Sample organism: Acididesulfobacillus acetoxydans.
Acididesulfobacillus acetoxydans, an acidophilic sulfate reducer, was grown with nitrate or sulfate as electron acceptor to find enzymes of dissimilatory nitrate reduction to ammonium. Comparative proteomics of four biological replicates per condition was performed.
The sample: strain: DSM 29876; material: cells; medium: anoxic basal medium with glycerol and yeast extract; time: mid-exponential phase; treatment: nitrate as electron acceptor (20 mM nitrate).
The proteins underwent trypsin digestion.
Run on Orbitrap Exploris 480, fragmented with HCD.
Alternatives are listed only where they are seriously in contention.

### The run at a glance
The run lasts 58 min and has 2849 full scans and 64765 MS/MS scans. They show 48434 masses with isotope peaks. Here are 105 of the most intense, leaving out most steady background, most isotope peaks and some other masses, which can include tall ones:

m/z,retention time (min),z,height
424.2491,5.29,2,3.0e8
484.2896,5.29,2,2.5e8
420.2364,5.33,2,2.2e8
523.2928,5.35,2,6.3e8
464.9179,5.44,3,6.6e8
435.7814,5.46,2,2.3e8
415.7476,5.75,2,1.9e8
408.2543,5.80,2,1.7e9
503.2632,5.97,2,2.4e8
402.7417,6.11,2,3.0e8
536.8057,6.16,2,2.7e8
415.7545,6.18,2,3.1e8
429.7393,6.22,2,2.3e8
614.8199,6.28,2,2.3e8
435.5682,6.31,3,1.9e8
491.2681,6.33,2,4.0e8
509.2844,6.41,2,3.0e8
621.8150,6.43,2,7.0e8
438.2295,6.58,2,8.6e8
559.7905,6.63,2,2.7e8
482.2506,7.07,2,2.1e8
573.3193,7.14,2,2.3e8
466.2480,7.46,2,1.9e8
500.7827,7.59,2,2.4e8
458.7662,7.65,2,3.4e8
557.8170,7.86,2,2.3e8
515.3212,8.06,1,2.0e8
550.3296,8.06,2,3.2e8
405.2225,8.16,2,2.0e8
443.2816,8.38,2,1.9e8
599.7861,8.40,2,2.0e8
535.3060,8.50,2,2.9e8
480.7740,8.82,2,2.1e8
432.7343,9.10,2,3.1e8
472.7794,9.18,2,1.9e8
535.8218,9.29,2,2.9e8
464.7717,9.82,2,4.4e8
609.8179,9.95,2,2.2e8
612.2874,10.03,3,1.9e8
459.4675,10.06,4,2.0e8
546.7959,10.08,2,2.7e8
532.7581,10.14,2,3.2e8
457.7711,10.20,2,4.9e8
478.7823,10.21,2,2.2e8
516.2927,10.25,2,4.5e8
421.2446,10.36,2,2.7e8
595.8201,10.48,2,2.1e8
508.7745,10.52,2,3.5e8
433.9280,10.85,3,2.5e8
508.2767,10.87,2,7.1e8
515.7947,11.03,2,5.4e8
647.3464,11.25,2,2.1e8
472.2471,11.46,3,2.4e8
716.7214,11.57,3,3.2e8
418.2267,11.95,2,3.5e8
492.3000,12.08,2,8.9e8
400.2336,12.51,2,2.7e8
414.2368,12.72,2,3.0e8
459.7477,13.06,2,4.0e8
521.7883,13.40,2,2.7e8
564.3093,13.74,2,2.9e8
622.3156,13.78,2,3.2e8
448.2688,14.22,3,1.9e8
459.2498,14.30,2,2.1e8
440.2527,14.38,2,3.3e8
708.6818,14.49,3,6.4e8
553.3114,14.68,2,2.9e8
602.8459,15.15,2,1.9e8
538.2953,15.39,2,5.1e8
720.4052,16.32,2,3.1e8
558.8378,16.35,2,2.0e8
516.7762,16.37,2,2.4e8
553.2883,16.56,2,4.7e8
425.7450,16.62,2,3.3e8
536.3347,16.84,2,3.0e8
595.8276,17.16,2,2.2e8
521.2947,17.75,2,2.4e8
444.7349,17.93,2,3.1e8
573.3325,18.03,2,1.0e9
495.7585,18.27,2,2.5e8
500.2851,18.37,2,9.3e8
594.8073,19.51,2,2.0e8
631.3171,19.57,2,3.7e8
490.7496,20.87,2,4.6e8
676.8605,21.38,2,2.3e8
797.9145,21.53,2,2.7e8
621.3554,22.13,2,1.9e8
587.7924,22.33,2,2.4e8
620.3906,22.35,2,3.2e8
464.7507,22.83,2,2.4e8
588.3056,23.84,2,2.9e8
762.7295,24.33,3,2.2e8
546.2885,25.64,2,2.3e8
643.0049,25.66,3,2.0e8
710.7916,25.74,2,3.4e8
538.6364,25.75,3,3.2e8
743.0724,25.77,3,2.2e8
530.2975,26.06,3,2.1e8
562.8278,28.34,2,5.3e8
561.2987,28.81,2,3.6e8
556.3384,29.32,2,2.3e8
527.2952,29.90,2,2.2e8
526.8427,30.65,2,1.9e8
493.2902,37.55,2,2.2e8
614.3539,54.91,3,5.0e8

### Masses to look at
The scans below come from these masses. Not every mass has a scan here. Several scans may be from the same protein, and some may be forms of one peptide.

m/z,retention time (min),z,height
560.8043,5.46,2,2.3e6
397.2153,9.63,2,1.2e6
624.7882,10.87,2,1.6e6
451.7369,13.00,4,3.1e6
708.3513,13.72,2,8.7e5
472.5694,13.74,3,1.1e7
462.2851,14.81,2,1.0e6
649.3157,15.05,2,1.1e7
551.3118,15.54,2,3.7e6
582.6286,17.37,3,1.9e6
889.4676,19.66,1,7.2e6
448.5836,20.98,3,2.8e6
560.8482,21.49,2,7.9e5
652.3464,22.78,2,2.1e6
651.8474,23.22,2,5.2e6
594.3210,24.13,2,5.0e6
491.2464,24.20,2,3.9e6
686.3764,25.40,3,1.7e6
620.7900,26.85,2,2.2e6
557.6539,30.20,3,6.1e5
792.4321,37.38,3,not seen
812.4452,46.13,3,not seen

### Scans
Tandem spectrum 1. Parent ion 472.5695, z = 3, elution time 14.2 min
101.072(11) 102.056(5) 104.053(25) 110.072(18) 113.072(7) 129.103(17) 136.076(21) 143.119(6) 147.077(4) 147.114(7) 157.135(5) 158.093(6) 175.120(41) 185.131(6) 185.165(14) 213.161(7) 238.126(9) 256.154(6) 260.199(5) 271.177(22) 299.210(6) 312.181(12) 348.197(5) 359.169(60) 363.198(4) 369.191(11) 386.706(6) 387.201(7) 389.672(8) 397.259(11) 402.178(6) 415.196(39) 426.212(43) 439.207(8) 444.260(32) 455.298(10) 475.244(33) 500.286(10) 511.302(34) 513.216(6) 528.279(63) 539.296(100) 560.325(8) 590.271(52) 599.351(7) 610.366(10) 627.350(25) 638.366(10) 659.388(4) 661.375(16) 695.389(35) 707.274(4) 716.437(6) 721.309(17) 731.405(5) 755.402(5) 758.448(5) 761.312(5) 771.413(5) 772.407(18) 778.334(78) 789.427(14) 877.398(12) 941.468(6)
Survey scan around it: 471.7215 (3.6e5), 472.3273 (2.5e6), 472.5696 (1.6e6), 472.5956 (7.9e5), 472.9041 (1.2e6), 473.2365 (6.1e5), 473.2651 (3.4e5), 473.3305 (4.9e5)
Sequence: RPDGIVGMDYHR
Probability: 99%
Ions assigned: 175.12 y1+, 312.18 y2+, 475.24 y3+, 238.13 y3++, 590.27 y4+, 721.31 y5+, 778.33 y6+, 389.67 y6++, 877.40 y7+, 439.21 y7++, 369.19 b3+, 426.21 b4+, 539.30 b5+, 638.37 b6+, 695.39 b7+, 348.20 b7++, 158.09 y1-NH3+, 761.31 y6-NH3+, 511.30 a5+, 610.37 a6+, 185.17 int IV-CO, 213.16 int IV, 104.05 imm(M), 110.07 imm(H), 136.08 imm(Y)
Probable co-eluting peptide: REEIVQTYHLK (3+), giving 147.11 y1+, 260.20 y2+, 397.26 y3+, 415.20 b3+, 528.28 b4+, 560.33 y4+, 627.35 b5+, 661.38 y5+, 789.43 y6+

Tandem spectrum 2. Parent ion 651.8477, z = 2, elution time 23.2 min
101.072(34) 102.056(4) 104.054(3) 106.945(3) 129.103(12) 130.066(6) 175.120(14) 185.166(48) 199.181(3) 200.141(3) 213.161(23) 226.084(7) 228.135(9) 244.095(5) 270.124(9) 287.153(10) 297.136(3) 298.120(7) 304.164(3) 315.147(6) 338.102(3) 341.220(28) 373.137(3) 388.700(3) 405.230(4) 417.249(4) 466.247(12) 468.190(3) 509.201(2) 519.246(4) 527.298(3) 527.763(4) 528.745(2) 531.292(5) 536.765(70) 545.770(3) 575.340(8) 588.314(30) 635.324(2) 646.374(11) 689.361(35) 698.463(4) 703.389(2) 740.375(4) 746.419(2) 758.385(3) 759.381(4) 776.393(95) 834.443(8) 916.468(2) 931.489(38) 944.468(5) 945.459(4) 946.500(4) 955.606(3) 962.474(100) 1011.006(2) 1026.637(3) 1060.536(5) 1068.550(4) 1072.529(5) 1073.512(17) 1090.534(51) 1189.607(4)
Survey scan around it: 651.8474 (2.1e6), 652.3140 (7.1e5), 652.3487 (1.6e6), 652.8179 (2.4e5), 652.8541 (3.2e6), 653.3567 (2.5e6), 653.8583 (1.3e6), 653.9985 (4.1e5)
Sequence: LVQWSTGNLER
Probability: 99%
Ions assigned: 175.12 y1+, 304.16 y2+, 417.25 y3+, 531.29 y4+, 588.31 y5+, 689.36 y6+, 776.39 y7+, 388.70 y7++, 962.47 y8+, 1090.53 y9+, 545.77 y9++, 1189.61 y10+, 213.16 b2+, 341.22 b3+, 527.30 b4+, 758.39 y7-H2O+, 944.47 y8-H2O+, 1072.53 y9-H2O+, 1073.51 y9-NH3+, 536.77 y9-H2O++, 185.17 a2+, 200.14 int VQ-CO, 228.14 int VQ, 287.15 int QW-CO, 315.15 int QW, 101.07 imm(Q), 102.06 imm(E)
Probable co-eluting peptide: ENEPGMAGIVMR (2+), giving 244.10 b2+, 373.14 b3+, 405.23 y3+, 575.34 y5+, 646.37 y6+, 834.44 y8+, 931.49 y9+, 1060.54 y10+

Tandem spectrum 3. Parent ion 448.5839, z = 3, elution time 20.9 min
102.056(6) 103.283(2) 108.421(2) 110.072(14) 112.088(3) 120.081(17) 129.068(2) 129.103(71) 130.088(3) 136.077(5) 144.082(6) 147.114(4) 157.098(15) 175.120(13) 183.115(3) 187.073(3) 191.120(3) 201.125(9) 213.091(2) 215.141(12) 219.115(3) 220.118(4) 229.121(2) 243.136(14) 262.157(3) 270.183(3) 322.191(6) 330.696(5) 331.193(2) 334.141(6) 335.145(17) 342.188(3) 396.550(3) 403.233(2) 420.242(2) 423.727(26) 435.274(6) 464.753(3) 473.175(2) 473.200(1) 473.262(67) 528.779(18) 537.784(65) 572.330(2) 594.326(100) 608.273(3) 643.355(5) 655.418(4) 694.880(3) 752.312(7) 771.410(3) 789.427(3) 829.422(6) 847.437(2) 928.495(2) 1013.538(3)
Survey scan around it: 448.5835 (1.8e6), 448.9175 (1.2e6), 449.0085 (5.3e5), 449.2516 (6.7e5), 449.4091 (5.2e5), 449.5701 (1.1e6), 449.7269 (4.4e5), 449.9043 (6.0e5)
Sequence: GVLEVGEESLRR
Probability: 99%
Ions assigned: 175.12 y1+, 330.70 y5++, 789.43 y6+, 423.73 y7++, 473.26 y8++, 537.78 y9++, 594.33 y10++, 157.10 b2+, 270.18 b3+, 643.36 y5-NH3+, 771.41 y6-H2O+, 829.42 y7-NH3+, 928.50 y8-NH3+, 464.75 y8-NH3++, 528.78 y9-H2O++, 129.10 a2+, 183.12 int SL-H2O, 187.07 int GE, 201.13 int SL, 215.14 int LE-CO, 229.12 int EV, 243.14 int LE, 102.06 imm(E), 112.09 imm(R-NH3)

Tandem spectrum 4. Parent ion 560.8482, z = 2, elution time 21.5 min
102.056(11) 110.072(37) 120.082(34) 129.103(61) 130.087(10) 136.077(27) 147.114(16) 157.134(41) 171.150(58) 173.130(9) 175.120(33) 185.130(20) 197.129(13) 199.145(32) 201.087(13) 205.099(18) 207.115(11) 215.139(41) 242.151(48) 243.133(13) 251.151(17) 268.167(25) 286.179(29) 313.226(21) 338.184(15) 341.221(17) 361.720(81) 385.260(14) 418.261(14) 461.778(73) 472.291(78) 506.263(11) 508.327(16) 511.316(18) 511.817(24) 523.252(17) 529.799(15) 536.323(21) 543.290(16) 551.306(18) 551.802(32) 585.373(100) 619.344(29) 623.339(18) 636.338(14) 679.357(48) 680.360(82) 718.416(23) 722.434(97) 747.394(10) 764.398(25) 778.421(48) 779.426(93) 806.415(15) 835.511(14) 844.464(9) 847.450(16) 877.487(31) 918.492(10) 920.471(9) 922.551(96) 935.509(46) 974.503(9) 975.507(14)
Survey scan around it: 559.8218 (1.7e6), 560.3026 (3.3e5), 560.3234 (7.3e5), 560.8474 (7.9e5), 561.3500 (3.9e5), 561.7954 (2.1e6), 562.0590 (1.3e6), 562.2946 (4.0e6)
Sequence: VVSLHISPLR
Probability: 99%
Ions assigned: 175.12 y1+, 385.26 y3+, 472.29 y4+, 585.37 y5+, 722.43 y6+, 361.72 y6++, 835.51 y7+, 418.26 y7++, 922.55 y8+, 461.78 y8++, 511.32 y9++, 199.15 b2+, 286.18 b3+, 536.32 b5+, 268.17 b3-H2O+, 718.42 b7-H2O+, 171.15 a2+, 508.33 a5+, 251.15 int LH, 338.18 int SLH, 110.07 imm(H)
Probable co-eluting peptide: ALGVVGGYVAGR (2+), giving 185.13 b2+, 242.15 b3+, 341.22 b4+, 679.36 y7+, 778.42 y8+

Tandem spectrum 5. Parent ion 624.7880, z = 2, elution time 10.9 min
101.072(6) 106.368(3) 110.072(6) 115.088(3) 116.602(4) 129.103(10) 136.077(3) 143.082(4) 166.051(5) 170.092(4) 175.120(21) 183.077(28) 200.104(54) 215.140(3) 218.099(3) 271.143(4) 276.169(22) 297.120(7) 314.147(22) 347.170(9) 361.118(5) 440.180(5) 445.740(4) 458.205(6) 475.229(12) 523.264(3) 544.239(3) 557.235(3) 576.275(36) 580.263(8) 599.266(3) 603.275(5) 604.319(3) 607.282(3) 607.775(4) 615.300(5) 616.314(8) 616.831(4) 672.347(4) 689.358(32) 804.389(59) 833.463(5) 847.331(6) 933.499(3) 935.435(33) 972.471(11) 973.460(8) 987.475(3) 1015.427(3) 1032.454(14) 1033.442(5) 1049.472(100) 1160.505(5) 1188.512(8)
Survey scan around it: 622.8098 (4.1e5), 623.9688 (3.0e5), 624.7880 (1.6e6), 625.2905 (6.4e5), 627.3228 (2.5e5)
Sequence: AQNMDLTQGDR
Probability: 99%
Ions assigned: 175.12 y1+, 347.17 y3+, 475.23 y4+, 576.28 y5+, 689.36 y6+, 804.39 y7+, 935.44 y8+, 1049.47 y9+, 200.10 b2+, 314.15 b3+, 458.21 y4-NH3+, 1032.45 y9-NH3+, 1160.51 y10-NH3+, 580.26 y10-H2O++, 183.08 b2-NH3+, 297.12 b3-NH3+, 215.14 int LT, 361.12 int NMD, 101.07 imm(Q)

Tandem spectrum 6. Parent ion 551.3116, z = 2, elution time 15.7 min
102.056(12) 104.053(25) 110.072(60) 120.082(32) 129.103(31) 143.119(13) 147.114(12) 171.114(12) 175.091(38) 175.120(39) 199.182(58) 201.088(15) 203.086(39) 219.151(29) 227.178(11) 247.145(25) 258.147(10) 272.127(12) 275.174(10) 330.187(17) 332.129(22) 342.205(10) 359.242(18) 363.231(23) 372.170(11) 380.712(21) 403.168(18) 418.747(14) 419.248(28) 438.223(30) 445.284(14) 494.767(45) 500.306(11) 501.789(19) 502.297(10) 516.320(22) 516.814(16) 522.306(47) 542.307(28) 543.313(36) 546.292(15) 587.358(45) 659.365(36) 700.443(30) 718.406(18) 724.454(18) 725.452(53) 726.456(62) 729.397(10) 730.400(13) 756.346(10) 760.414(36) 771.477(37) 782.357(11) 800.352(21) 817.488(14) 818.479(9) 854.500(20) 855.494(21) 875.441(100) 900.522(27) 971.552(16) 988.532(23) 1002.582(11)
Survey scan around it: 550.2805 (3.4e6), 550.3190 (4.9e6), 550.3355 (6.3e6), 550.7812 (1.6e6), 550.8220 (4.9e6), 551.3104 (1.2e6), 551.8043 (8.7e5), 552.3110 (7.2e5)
Sequence: ILDTHYAIR
Probability: 99%
Ions assigned: 175.12 y1+, 359.24 y3+, 522.31 y4+, 659.37 y5+, 330.19 y5++, 760.41 y6+, 380.71 y6++, 875.44 y7+, 438.22 y7++, 988.53 y8+, 494.77 y8++, 227.18 b2+, 342.21 b3+, 199.18 a2+, 542.31 precursor-H2O++, 372.17 int HYA, 110.07 imm(H)
Probable co-eluting peptide: MAEAIAAGIQK (2+), giving 147.11 y1+, 203.09 b2+, 275.17 y2+, 332.13 b3+, 403.17 b4+, 516.32 y5+, 587.36 y6+, 700.44 y7+, 771.48 y8+, 900.52 y9+, 971.55 y10+

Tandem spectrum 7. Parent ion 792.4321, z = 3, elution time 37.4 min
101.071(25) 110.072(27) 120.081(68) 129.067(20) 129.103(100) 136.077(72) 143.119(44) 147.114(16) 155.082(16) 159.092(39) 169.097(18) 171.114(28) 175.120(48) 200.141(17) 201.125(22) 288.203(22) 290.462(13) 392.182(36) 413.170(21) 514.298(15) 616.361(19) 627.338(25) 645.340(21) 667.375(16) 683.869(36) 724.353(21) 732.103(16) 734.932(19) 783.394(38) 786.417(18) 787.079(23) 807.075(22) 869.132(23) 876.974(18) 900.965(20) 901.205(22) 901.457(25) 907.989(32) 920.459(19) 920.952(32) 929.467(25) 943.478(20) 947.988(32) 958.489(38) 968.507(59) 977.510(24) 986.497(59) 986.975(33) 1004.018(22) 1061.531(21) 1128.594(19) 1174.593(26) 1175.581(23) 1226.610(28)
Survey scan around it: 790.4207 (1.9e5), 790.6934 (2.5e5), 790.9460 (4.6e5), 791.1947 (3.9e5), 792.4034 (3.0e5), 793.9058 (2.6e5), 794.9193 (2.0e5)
Sequence: not identified

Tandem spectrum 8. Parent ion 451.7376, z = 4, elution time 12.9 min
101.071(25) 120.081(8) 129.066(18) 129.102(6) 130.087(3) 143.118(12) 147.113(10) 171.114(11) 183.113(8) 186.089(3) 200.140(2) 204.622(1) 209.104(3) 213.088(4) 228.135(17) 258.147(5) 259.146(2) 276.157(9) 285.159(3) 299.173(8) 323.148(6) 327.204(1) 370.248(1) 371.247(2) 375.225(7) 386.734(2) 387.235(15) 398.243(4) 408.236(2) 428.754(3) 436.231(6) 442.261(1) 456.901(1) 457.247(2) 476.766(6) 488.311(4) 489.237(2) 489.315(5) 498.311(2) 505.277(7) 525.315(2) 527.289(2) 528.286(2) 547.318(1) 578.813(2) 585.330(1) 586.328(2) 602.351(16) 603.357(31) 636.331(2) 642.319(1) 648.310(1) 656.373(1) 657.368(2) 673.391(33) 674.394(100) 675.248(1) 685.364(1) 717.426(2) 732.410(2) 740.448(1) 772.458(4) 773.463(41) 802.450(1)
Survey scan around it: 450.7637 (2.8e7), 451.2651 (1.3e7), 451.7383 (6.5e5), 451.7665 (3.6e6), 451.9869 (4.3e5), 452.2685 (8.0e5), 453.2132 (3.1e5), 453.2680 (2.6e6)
Sequence: AHNIPDFGPDSKHQIK
Probability: 90%
Ions assigned: 147.11 y1+, 525.32 y4+, 327.20 y5++, 740.45 y6+, 476.77 y8++, 505.28 y9++, 578.81 y10++, 636.33 y11++, 456.90 y12+++, 209.10 b2+, 323.15 b3+, 436.23 b4+, 648.31 b6+, 129.10 y1-H2O+, 130.09 y1-NH3+, 370.25 y3-H2O+, 408.24 a4+, 101.07 imm(Q), 120.08 imm(F)
Probable co-eluting peptide: GAVANLVEK (2+), giving 129.07 b2+, 228.14 b3+, 276.16 y2+, 299.17 b4+, 375.23 y3+, 488.31 y4+, 602.35 y5+, 673.39 y6+, 772.46 y7+

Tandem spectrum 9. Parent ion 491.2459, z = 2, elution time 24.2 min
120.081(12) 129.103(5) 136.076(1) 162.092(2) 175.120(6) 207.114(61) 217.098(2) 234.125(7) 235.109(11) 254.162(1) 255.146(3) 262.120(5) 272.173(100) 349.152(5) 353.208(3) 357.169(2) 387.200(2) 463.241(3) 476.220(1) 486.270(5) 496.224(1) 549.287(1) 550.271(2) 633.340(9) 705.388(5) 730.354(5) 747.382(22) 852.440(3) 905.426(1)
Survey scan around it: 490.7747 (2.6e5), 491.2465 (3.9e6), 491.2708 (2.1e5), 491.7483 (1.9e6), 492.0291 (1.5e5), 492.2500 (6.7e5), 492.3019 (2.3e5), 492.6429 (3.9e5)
Sequence: SFNFVDPR
Probability: 99%
Ions assigned: 175.12 y1+, 272.17 y2+, 387.20 y3+, 486.27 y4+, 633.34 y5+, 747.38 y6+, 235.11 b2+, 349.15 b3+, 496.22 b4+, 254.16 y2-H2O+, 255.15 y2-NH3+, 730.35 y6-NH3+, 217.10 b2-H2O+, 207.11 a2+, 234.13 int FN-CO, 262.12 int FN, 476.22 int NFVD, 120.08 imm(F)

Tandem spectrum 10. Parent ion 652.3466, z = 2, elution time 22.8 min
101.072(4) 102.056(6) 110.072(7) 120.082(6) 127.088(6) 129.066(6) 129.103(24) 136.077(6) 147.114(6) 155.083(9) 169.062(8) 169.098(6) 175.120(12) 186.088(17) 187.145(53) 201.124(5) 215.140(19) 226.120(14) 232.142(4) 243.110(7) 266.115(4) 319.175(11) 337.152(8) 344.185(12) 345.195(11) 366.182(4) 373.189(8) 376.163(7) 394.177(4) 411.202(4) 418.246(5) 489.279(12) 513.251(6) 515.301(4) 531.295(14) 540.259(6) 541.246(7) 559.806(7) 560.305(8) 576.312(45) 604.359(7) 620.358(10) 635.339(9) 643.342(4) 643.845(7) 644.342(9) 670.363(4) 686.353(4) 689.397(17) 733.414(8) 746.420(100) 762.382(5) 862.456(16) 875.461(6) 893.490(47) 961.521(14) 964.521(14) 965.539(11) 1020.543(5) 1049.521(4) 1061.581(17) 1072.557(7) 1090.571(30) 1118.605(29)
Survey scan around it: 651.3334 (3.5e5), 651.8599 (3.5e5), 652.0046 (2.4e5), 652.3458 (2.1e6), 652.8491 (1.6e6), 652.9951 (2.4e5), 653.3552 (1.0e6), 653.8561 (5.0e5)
Sequence: GQGPAFGISAVSGR
Probability: 99%
Ions assigned: 175.12 y1+, 232.14 y2+, 319.18 y3+, 418.25 y4+, 489.28 y5+, 576.31 y6+, 689.40 y7+, 746.42 y8+, 893.49 y9+, 964.52 y10+, 1061.58 y11+, 531.30 y11++, 1118.61 y12+, 559.81 y12++, 186.09 b2+, 243.11 b3+, 411.20 b5+, 1072.56 b12+, 169.06 b2-NH3+, 394.18 b5-NH3+, 540.26 b6-H2O+, 541.25 b6-NH3+, 643.34 precursor-H2O++, 127.09 int GP-CO, 155.08 int GP, 169.10 int PA, 201.12 int IS, 226.12 int GPA, 373.19 int GPAF, 101.07 imm(Q), 120.08 imm(F), 560.31 y12++ isotope
Probable co-eluting peptide: TIEVEEGTSLVK (2+), giving 147.11 y1+, 215.14 b2+, 344.19 b3+, 733.41 y7+, 862.46 y8+, 961.52 y9+, 1090.57 y10+

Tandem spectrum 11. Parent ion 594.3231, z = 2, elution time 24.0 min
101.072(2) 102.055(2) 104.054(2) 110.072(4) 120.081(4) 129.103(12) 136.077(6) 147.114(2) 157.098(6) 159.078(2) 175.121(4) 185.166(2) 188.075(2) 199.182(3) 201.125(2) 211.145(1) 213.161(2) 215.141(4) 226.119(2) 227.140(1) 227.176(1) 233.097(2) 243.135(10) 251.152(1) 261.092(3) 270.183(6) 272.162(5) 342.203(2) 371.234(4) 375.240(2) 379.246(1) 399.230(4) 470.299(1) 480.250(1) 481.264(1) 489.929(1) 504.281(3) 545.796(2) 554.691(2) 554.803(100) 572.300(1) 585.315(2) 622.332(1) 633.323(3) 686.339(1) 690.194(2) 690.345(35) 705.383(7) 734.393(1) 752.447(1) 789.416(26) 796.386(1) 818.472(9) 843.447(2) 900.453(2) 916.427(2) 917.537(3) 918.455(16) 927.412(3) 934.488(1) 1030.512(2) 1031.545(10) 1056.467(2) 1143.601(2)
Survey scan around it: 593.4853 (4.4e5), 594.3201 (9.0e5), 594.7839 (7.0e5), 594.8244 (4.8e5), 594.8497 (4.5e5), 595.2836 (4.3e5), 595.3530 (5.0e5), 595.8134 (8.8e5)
Compared with scan 3, this peptide measures about 156.10 Da lighter. Shared peaks include that scan's b2+, b3+ and y1+. Shifted by that mass: that scan's y6+ to 633.32 (y5+ here).
Sequence: GVLEVGEESLR
Probability: 99%
Ions assigned: 175.12 y1+, 375.24 y3+, 504.28 y4+, 633.32 y5+, 690.35 y6+, 789.42 y7+, 918.46 y8+, 1031.55 y9+, 157.10 b2+, 270.18 b3+, 399.23 b4+, 900.45 y8-H2O+, 129.10 a2+, 585.32 precursor-H2O++, 342.20 int VLE, 102.06 imm(E)
Probable co-eluting peptide: SALVIGAETLSK (2+), giving 147.11 y1+, 159.08 b2+, 272.16 b3+, 371.23 b4+, 705.38 y7+, 818.47 y8+, 917.54 y9+

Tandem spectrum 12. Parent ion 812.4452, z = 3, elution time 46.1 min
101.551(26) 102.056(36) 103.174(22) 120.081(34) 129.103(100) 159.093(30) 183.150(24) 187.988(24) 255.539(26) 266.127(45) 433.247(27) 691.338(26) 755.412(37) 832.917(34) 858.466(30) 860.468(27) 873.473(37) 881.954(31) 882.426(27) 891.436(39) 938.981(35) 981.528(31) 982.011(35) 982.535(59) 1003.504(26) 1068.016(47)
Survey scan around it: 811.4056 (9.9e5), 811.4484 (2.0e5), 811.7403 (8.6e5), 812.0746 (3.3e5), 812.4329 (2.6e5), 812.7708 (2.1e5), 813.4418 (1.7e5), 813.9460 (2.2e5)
Sequence: unidentified

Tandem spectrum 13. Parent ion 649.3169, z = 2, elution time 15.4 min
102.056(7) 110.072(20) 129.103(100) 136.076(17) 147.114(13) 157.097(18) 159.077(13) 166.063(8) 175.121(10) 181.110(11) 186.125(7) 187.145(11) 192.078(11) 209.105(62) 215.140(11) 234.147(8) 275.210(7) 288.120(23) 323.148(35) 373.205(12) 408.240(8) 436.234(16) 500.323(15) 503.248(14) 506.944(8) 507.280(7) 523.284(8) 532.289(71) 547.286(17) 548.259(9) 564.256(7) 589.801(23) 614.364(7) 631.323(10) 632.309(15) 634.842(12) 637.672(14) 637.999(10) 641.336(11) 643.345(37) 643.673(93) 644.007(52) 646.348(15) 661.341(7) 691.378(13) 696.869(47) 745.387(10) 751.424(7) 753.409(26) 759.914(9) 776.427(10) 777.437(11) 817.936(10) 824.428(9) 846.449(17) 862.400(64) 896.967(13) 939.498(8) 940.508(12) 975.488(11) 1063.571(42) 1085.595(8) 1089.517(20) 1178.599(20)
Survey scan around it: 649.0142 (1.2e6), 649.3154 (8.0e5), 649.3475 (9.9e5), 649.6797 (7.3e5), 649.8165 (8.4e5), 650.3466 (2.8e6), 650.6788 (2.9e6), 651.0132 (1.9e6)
Compared with scan 8, this peptide measures about 506.30 Da lighter. Recurring here: that scan's b2+, b3+, b4+ and y1+. Moved by the same mass: that scan's y6+ to 234.15 (y2+ here).
Sequence: AHNIPDFGPDSK
Probability: 99%
Ions assigned: 147.11 y1+, 234.15 y2+, 503.25 y5+, 862.40 y8+, 975.49 y9+, 209.11 b2+, 323.15 b3+, 436.23 b4+, 129.10 y1-H2O+, 632.31 y6-H2O+, 181.11 a2+, 408.24 a4+, 110.07 imm(H)

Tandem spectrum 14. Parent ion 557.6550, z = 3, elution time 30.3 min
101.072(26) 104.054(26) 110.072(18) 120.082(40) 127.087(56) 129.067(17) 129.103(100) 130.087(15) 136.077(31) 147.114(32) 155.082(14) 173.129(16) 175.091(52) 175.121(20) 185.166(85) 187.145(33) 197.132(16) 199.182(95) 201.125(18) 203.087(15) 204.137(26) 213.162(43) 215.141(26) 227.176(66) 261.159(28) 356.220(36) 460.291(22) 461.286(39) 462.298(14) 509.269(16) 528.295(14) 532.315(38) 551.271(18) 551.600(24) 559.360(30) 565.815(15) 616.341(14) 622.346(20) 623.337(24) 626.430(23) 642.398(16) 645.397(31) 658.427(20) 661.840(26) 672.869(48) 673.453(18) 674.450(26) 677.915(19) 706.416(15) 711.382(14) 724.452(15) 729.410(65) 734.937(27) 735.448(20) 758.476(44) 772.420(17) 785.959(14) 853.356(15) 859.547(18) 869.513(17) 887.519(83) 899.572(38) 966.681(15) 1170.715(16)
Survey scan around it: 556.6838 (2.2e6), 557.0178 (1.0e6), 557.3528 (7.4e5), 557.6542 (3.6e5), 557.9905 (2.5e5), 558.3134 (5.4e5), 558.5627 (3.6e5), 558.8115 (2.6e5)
Sequence: AMNAGMELVKPLLVGK
Probability: 90%
Ions assigned: 147.11 y1+, 204.14 y2+, 626.43 y6+, 966.68 y9+, 642.40 y12++, 677.92 y13++, 734.94 y14++, 203.09 b2+, 129.10 y1-H2O+, 130.09 y1-NH3+, 175.09 a2+, 104.05 imm(M)

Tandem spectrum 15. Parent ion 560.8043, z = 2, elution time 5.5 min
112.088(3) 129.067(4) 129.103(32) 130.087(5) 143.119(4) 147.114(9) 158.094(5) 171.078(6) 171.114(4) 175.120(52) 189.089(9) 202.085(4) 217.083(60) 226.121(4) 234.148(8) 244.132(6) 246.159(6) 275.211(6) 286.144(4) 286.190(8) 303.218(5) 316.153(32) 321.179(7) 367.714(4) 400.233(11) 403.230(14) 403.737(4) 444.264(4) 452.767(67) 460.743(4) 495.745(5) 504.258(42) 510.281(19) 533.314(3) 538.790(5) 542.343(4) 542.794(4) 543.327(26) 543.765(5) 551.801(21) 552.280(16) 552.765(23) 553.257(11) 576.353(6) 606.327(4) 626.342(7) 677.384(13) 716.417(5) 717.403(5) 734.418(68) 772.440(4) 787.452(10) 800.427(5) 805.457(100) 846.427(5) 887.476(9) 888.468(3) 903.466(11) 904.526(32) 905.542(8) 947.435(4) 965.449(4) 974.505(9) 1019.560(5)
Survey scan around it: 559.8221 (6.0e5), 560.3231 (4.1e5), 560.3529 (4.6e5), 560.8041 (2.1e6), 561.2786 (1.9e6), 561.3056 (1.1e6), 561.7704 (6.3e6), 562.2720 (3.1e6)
Sequence: TDVAGTRVSSK
Probability: 99%
Ions assigned: 147.11 y1+, 234.15 y2+, 321.18 y3+, 576.35 y5+, 734.42 y7+, 367.71 y7++, 805.46 y8+, 403.23 y8++, 904.53 y9+, 452.77 y9++, 1019.56 y10+, 510.28 y10++, 217.08 b2+, 316.15 b3+, 800.43 b8+, 887.48 b9+, 974.51 b10+, 129.10 y1-H2O+, 130.09 y1-NH3+, 716.42 y7-H2O+, 717.40 y7-NH3+, 787.45 y8-H2O+, 189.09 a2+, 772.44 a8+, 551.80 precursor-H2O++, 129.07 int AG, 143.12 int VA-CO, 171.11 int VA, 112.09 imm(R-NH3)

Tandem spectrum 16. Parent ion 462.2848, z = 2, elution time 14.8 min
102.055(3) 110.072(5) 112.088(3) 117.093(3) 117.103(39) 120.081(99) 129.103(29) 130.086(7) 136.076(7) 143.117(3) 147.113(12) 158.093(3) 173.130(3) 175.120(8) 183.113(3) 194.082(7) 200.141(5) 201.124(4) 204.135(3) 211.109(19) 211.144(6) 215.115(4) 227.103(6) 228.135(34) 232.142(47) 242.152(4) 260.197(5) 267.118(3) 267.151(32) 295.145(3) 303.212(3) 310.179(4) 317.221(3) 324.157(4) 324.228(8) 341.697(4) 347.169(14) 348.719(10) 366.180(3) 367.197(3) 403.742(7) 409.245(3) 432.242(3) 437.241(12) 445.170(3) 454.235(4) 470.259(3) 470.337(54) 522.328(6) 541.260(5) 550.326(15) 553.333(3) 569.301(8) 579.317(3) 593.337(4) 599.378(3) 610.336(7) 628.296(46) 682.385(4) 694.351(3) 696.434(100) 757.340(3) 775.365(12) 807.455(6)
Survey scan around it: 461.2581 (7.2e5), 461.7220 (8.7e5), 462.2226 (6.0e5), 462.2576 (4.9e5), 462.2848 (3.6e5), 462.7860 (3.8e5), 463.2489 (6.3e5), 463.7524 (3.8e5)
Sequence: VQPEPLLK
Probability: 99%
Ions assigned: 147.11 y1+, 260.20 y2+, 470.34 y4+, 599.38 y5+, 696.43 y6+, 348.72 y6++, 228.14 b2+, 454.24 b4+, 129.10 y1-H2O+, 130.09 y1-NH3+, 807.46 y7-NH3+, 403.74 y7-H2O++, 211.11 b2-NH3+, 200.14 a2+, 324.16 int PEP, 324.23 int PLL, 437.24 int PEPL, 550.33 int PEPLL, 102.06 imm(E)
Probable co-eluting peptide: FFSSSGYK (2+), giving 295.15 b2+, 310.18 y2+, 367.20 y3+, 541.26 y5+, 628.30 y6+, 775.37 y7+

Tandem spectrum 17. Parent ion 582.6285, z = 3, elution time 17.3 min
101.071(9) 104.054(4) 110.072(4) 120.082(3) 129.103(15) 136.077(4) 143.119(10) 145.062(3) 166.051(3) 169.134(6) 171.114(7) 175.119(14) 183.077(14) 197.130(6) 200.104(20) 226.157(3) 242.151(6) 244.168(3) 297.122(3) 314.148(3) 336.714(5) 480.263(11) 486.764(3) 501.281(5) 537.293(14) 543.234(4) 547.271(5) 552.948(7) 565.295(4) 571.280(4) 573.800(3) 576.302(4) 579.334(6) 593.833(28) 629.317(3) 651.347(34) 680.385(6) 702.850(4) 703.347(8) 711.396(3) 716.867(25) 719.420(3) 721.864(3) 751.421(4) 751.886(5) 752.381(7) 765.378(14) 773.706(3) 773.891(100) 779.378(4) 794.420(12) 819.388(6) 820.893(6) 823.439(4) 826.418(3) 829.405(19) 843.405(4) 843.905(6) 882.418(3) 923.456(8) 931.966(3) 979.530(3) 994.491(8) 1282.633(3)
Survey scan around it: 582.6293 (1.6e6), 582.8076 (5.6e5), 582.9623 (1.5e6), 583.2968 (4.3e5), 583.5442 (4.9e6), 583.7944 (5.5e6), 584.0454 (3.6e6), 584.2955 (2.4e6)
Compared with scan 5, the neutral mass is about 497.30 Da heavier. The peaks in common include scan 5's b2+, b3+ and y1+.
Sequence: AQNMDLTQGDREVLR
Probability: 99%
Ions assigned: 175.12 y1+, 336.71 y5++, 486.76 y8++, 537.29 y9++, 593.83 y10++, 651.35 y11++, 716.87 y12++, 773.89 y13++, 200.10 b2+, 314.15 b3+, 765.38 y13-NH3++, 829.41 y14-NH3++, 183.08 b2-NH3+, 297.12 b3-NH3+, 101.07 imm(Q), 104.05 imm(M)

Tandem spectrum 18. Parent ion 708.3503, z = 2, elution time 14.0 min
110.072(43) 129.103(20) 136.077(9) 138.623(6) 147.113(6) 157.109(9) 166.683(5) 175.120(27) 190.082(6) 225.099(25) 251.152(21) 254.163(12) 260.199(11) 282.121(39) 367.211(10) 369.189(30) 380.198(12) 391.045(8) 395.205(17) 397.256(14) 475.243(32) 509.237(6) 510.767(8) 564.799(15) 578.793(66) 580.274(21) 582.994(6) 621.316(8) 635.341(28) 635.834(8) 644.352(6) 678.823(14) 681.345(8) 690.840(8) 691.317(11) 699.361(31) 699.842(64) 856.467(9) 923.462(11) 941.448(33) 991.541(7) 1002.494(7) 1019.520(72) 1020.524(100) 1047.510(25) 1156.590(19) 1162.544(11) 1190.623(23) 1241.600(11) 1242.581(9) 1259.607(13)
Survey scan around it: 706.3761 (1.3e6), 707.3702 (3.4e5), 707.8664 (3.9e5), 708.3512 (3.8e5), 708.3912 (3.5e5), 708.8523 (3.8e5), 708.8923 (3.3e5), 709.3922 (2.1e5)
The same neutral mass as scan 1, in a different charge state and at about the same time. The peaks in common include that scan's b3+, y1+ and y3+.
Sequence: RPDGIVGMDYHR
Probability: 90%
Ions assigned: 175.12 y1+, 475.24 y3+, 1047.51 y9+, 1162.54 y10+, 1259.61 y11+, 254.16 b2+, 369.19 b3+, 941.45 b9+, 1241.60 b11+, 157.11 y1-H2O+, 1242.58 y11-NH3+, 923.46 b9-H2O+, 699.84 precursor-NH3++, 110.07 imm(H), 136.08 imm(Y)

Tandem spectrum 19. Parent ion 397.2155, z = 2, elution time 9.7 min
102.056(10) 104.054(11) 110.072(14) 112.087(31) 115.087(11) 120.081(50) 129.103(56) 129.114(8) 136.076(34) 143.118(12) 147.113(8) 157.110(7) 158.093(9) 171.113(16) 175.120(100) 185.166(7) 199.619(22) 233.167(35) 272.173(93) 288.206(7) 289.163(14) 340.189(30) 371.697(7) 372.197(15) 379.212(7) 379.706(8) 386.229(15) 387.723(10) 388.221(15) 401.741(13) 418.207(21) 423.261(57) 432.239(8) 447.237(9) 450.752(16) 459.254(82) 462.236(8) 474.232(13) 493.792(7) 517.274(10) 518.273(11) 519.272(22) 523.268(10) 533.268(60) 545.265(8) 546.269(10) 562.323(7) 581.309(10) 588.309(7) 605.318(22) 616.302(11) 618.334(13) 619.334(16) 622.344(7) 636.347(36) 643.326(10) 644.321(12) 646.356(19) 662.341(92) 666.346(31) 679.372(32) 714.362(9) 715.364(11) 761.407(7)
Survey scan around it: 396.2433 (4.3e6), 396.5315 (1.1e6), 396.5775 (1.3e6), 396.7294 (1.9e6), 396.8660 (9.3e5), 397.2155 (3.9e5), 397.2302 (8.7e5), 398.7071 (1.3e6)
Sequence: FLAASER
Probability: 95%
Ions assigned: 175.12 y1+, 462.24 y4+, 533.27 y5+, 646.36 y6+, 157.11 y1-H2O+, 158.09 y1-NH3+, 233.17 a2+, 102.06 imm(E), 112.09 imm(R-NH3), 120.08 imm(F), 129.11 imm(R)

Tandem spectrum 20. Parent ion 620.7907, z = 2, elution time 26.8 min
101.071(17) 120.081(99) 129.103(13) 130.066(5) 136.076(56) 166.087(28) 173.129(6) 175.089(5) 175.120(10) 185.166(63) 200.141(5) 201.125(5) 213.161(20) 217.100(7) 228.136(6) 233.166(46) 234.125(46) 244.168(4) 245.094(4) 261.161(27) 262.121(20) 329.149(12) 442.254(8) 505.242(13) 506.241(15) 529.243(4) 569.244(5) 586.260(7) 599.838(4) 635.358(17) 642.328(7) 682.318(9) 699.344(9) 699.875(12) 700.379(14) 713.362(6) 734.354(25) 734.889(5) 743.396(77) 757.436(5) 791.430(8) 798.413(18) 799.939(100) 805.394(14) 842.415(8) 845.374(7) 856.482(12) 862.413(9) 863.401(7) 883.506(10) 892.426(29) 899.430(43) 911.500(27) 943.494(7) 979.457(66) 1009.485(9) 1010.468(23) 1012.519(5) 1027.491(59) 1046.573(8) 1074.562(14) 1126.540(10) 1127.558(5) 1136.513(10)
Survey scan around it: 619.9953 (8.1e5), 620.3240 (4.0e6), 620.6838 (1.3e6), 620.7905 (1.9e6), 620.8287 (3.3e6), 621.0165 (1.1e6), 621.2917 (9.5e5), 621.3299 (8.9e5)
Sequence: NFSSALDAMER
Probability: 99%
Ions assigned: 175.12 y1+, 506.24 y4+, 734.35 y6+, 805.39 y7+, 892.43 y8+, 979.46 y9+, 262.12 b2+, 245.09 b2-NH3+, 234.13 a2+, 120.08 imm(F)
Probable co-eluting peptide: LVQGERDLYF (2+), giving 166.09 y1+, 213.16 b2+, 329.15 y2+, 713.36 y5+, 798.41 b7+, 842.42 y6+, 899.43 y7+, 911.50 b8+, 1027.49 y8+, 1074.56 b9+

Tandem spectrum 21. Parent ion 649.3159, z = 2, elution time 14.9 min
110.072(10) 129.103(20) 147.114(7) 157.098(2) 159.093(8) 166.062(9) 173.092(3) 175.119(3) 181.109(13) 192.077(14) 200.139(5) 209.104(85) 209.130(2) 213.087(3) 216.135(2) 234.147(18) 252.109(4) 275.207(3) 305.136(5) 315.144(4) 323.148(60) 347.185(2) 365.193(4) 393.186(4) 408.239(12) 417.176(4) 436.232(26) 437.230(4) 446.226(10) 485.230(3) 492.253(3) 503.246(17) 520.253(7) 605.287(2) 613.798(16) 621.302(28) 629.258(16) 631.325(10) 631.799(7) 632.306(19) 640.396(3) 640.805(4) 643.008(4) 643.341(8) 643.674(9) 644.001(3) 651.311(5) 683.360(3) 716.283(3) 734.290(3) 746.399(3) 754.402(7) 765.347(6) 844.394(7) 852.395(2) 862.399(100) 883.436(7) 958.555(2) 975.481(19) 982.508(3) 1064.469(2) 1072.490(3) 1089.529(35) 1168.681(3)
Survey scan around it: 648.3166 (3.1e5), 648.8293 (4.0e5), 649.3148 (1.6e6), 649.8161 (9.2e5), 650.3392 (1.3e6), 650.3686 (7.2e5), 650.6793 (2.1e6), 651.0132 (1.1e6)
The same precursor as scan 13. Shared peaks include scan 13's b2+, b3+, b4+, y1+, y2+, y5+, y8+ and y9+.
Sequence: AHNIPDFGPDSK
Probability: 99%
Ions assigned: 147.11 y1+, 234.15 y2+, 446.23 y4+, 503.25 y5+, 765.35 y7+, 862.40 y8+, 975.48 y9+, 1089.53 y10+, 613.80 y11++, 209.10 b2+, 323.15 b3+, 436.23 b4+, 852.40 b8+, 129.10 y1-H2O+, 216.14 y2-H2O+, 632.31 y6-H2O+, 844.39 y8-H2O+, 1072.49 y10-NH3+, 605.29 y11-NH3++, 305.14 b3-H2O+, 181.11 a2+, 408.24 a4+, 640.81 precursor-NH3++, 213.09 int PD, 252.11 int HN, 365.19 int HNI, 417.18 int PDFG, 629.26 int PDFGPD, 110.07 imm(H)

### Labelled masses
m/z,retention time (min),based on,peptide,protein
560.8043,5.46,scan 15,TDVAGTRVSSK,Hdr-like menaquinol oxidoreductase iron-sulfur subunit 1 (A0A8S0XAK9)
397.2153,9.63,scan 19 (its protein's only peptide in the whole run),FLAASER,ChrB protein (A0A8S0Y0R7) (rests on one peptide)
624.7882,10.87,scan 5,AQNMDLTQGDR,Na+/Pi-cotransporter protein (A0A8S0WF42)
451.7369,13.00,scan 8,AHNIPDFGPDSKHQIK,Hdr-like menaquinol oxidoreductase iron-sulfur subunit 1 (A0A8S0XAK9)
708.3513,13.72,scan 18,RPDGIVGMDYHR,Hdr-like menaquinol oxidoreductase iron-sulfur subunit 1 (A0A8S0XAK9)
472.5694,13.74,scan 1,RPDGIVGMDYHR,Hdr-like menaquinol oxidoreductase iron-sulfur subunit 1 (A0A8S0XAK9)
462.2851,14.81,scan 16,VQPEPLLK,Na+/Pi-cotransporter protein (A0A8S0WF42)
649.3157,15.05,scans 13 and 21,AHNIPDFGPDSK,Hdr-like menaquinol oxidoreductase iron-sulfur subunit 1 (A0A8S0XAK9)
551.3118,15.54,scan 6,ILDTHYAIR,Hdr-like menaquinol oxidoreductase iron-sulfur subunit 1 (A0A8S0XAK9)
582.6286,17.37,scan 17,AQNMDLTQGDREVLR,Na+/Pi-cotransporter protein (A0A8S0WF42)
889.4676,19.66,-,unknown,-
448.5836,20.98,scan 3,GVLEVGEESLRR,Na+/Pi-cotransporter protein (A0A8S0WF42)
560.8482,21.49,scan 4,VVSLHISPLR,MOSC domain (A0A8S0W8C3)
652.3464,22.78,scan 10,GQGPAFGISAVSGR,Ribosome biogenesis GTPase A (A0A8S0XCP4)
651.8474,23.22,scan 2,LVQWSTGNLER,Na+/Pi-cotransporter protein (A0A8S0WF42)
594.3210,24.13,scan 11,GVLEVGEESLR,Na+/Pi-cotransporter protein (A0A8S0WF42)
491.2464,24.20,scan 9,SFNFVDPR,Hdr-like menaquinol oxidoreductase iron-sulfur subunit 1 (A0A8S0XAK9)
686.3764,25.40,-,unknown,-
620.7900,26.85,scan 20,NFSSALDAMER,Na+/Pi-cotransporter protein (A0A8S0WF42)
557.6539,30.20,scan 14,AMNAGMELVKPLLVGK,Dimethylamine corrinoid protein 3 (A0A8S0XWG7)
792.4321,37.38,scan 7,unknown,-
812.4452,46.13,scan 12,unknown,-

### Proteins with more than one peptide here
- Scans 1, 6, 8, 9, 13, 15, 18 and 21: 6 peptides of Hdr-like menaquinol oxidoreductase iron-sulfur subunit 1 (DEACI_0675, A0A8S0XAK9). These scans cover residues 40-50, 82-97, 149-160, 177-184 and 243-251 of its 273 residues.
- Scans 2, 3, 5, 11, 16, 17 and 20: 7 peptides of Na+/Pi-cotransporter protein (DEACI_1305, A0A8S0WF42). These scans cover residues 251-261, 297-304, 345-356, 420-434 and 443-453 of its 529 residues.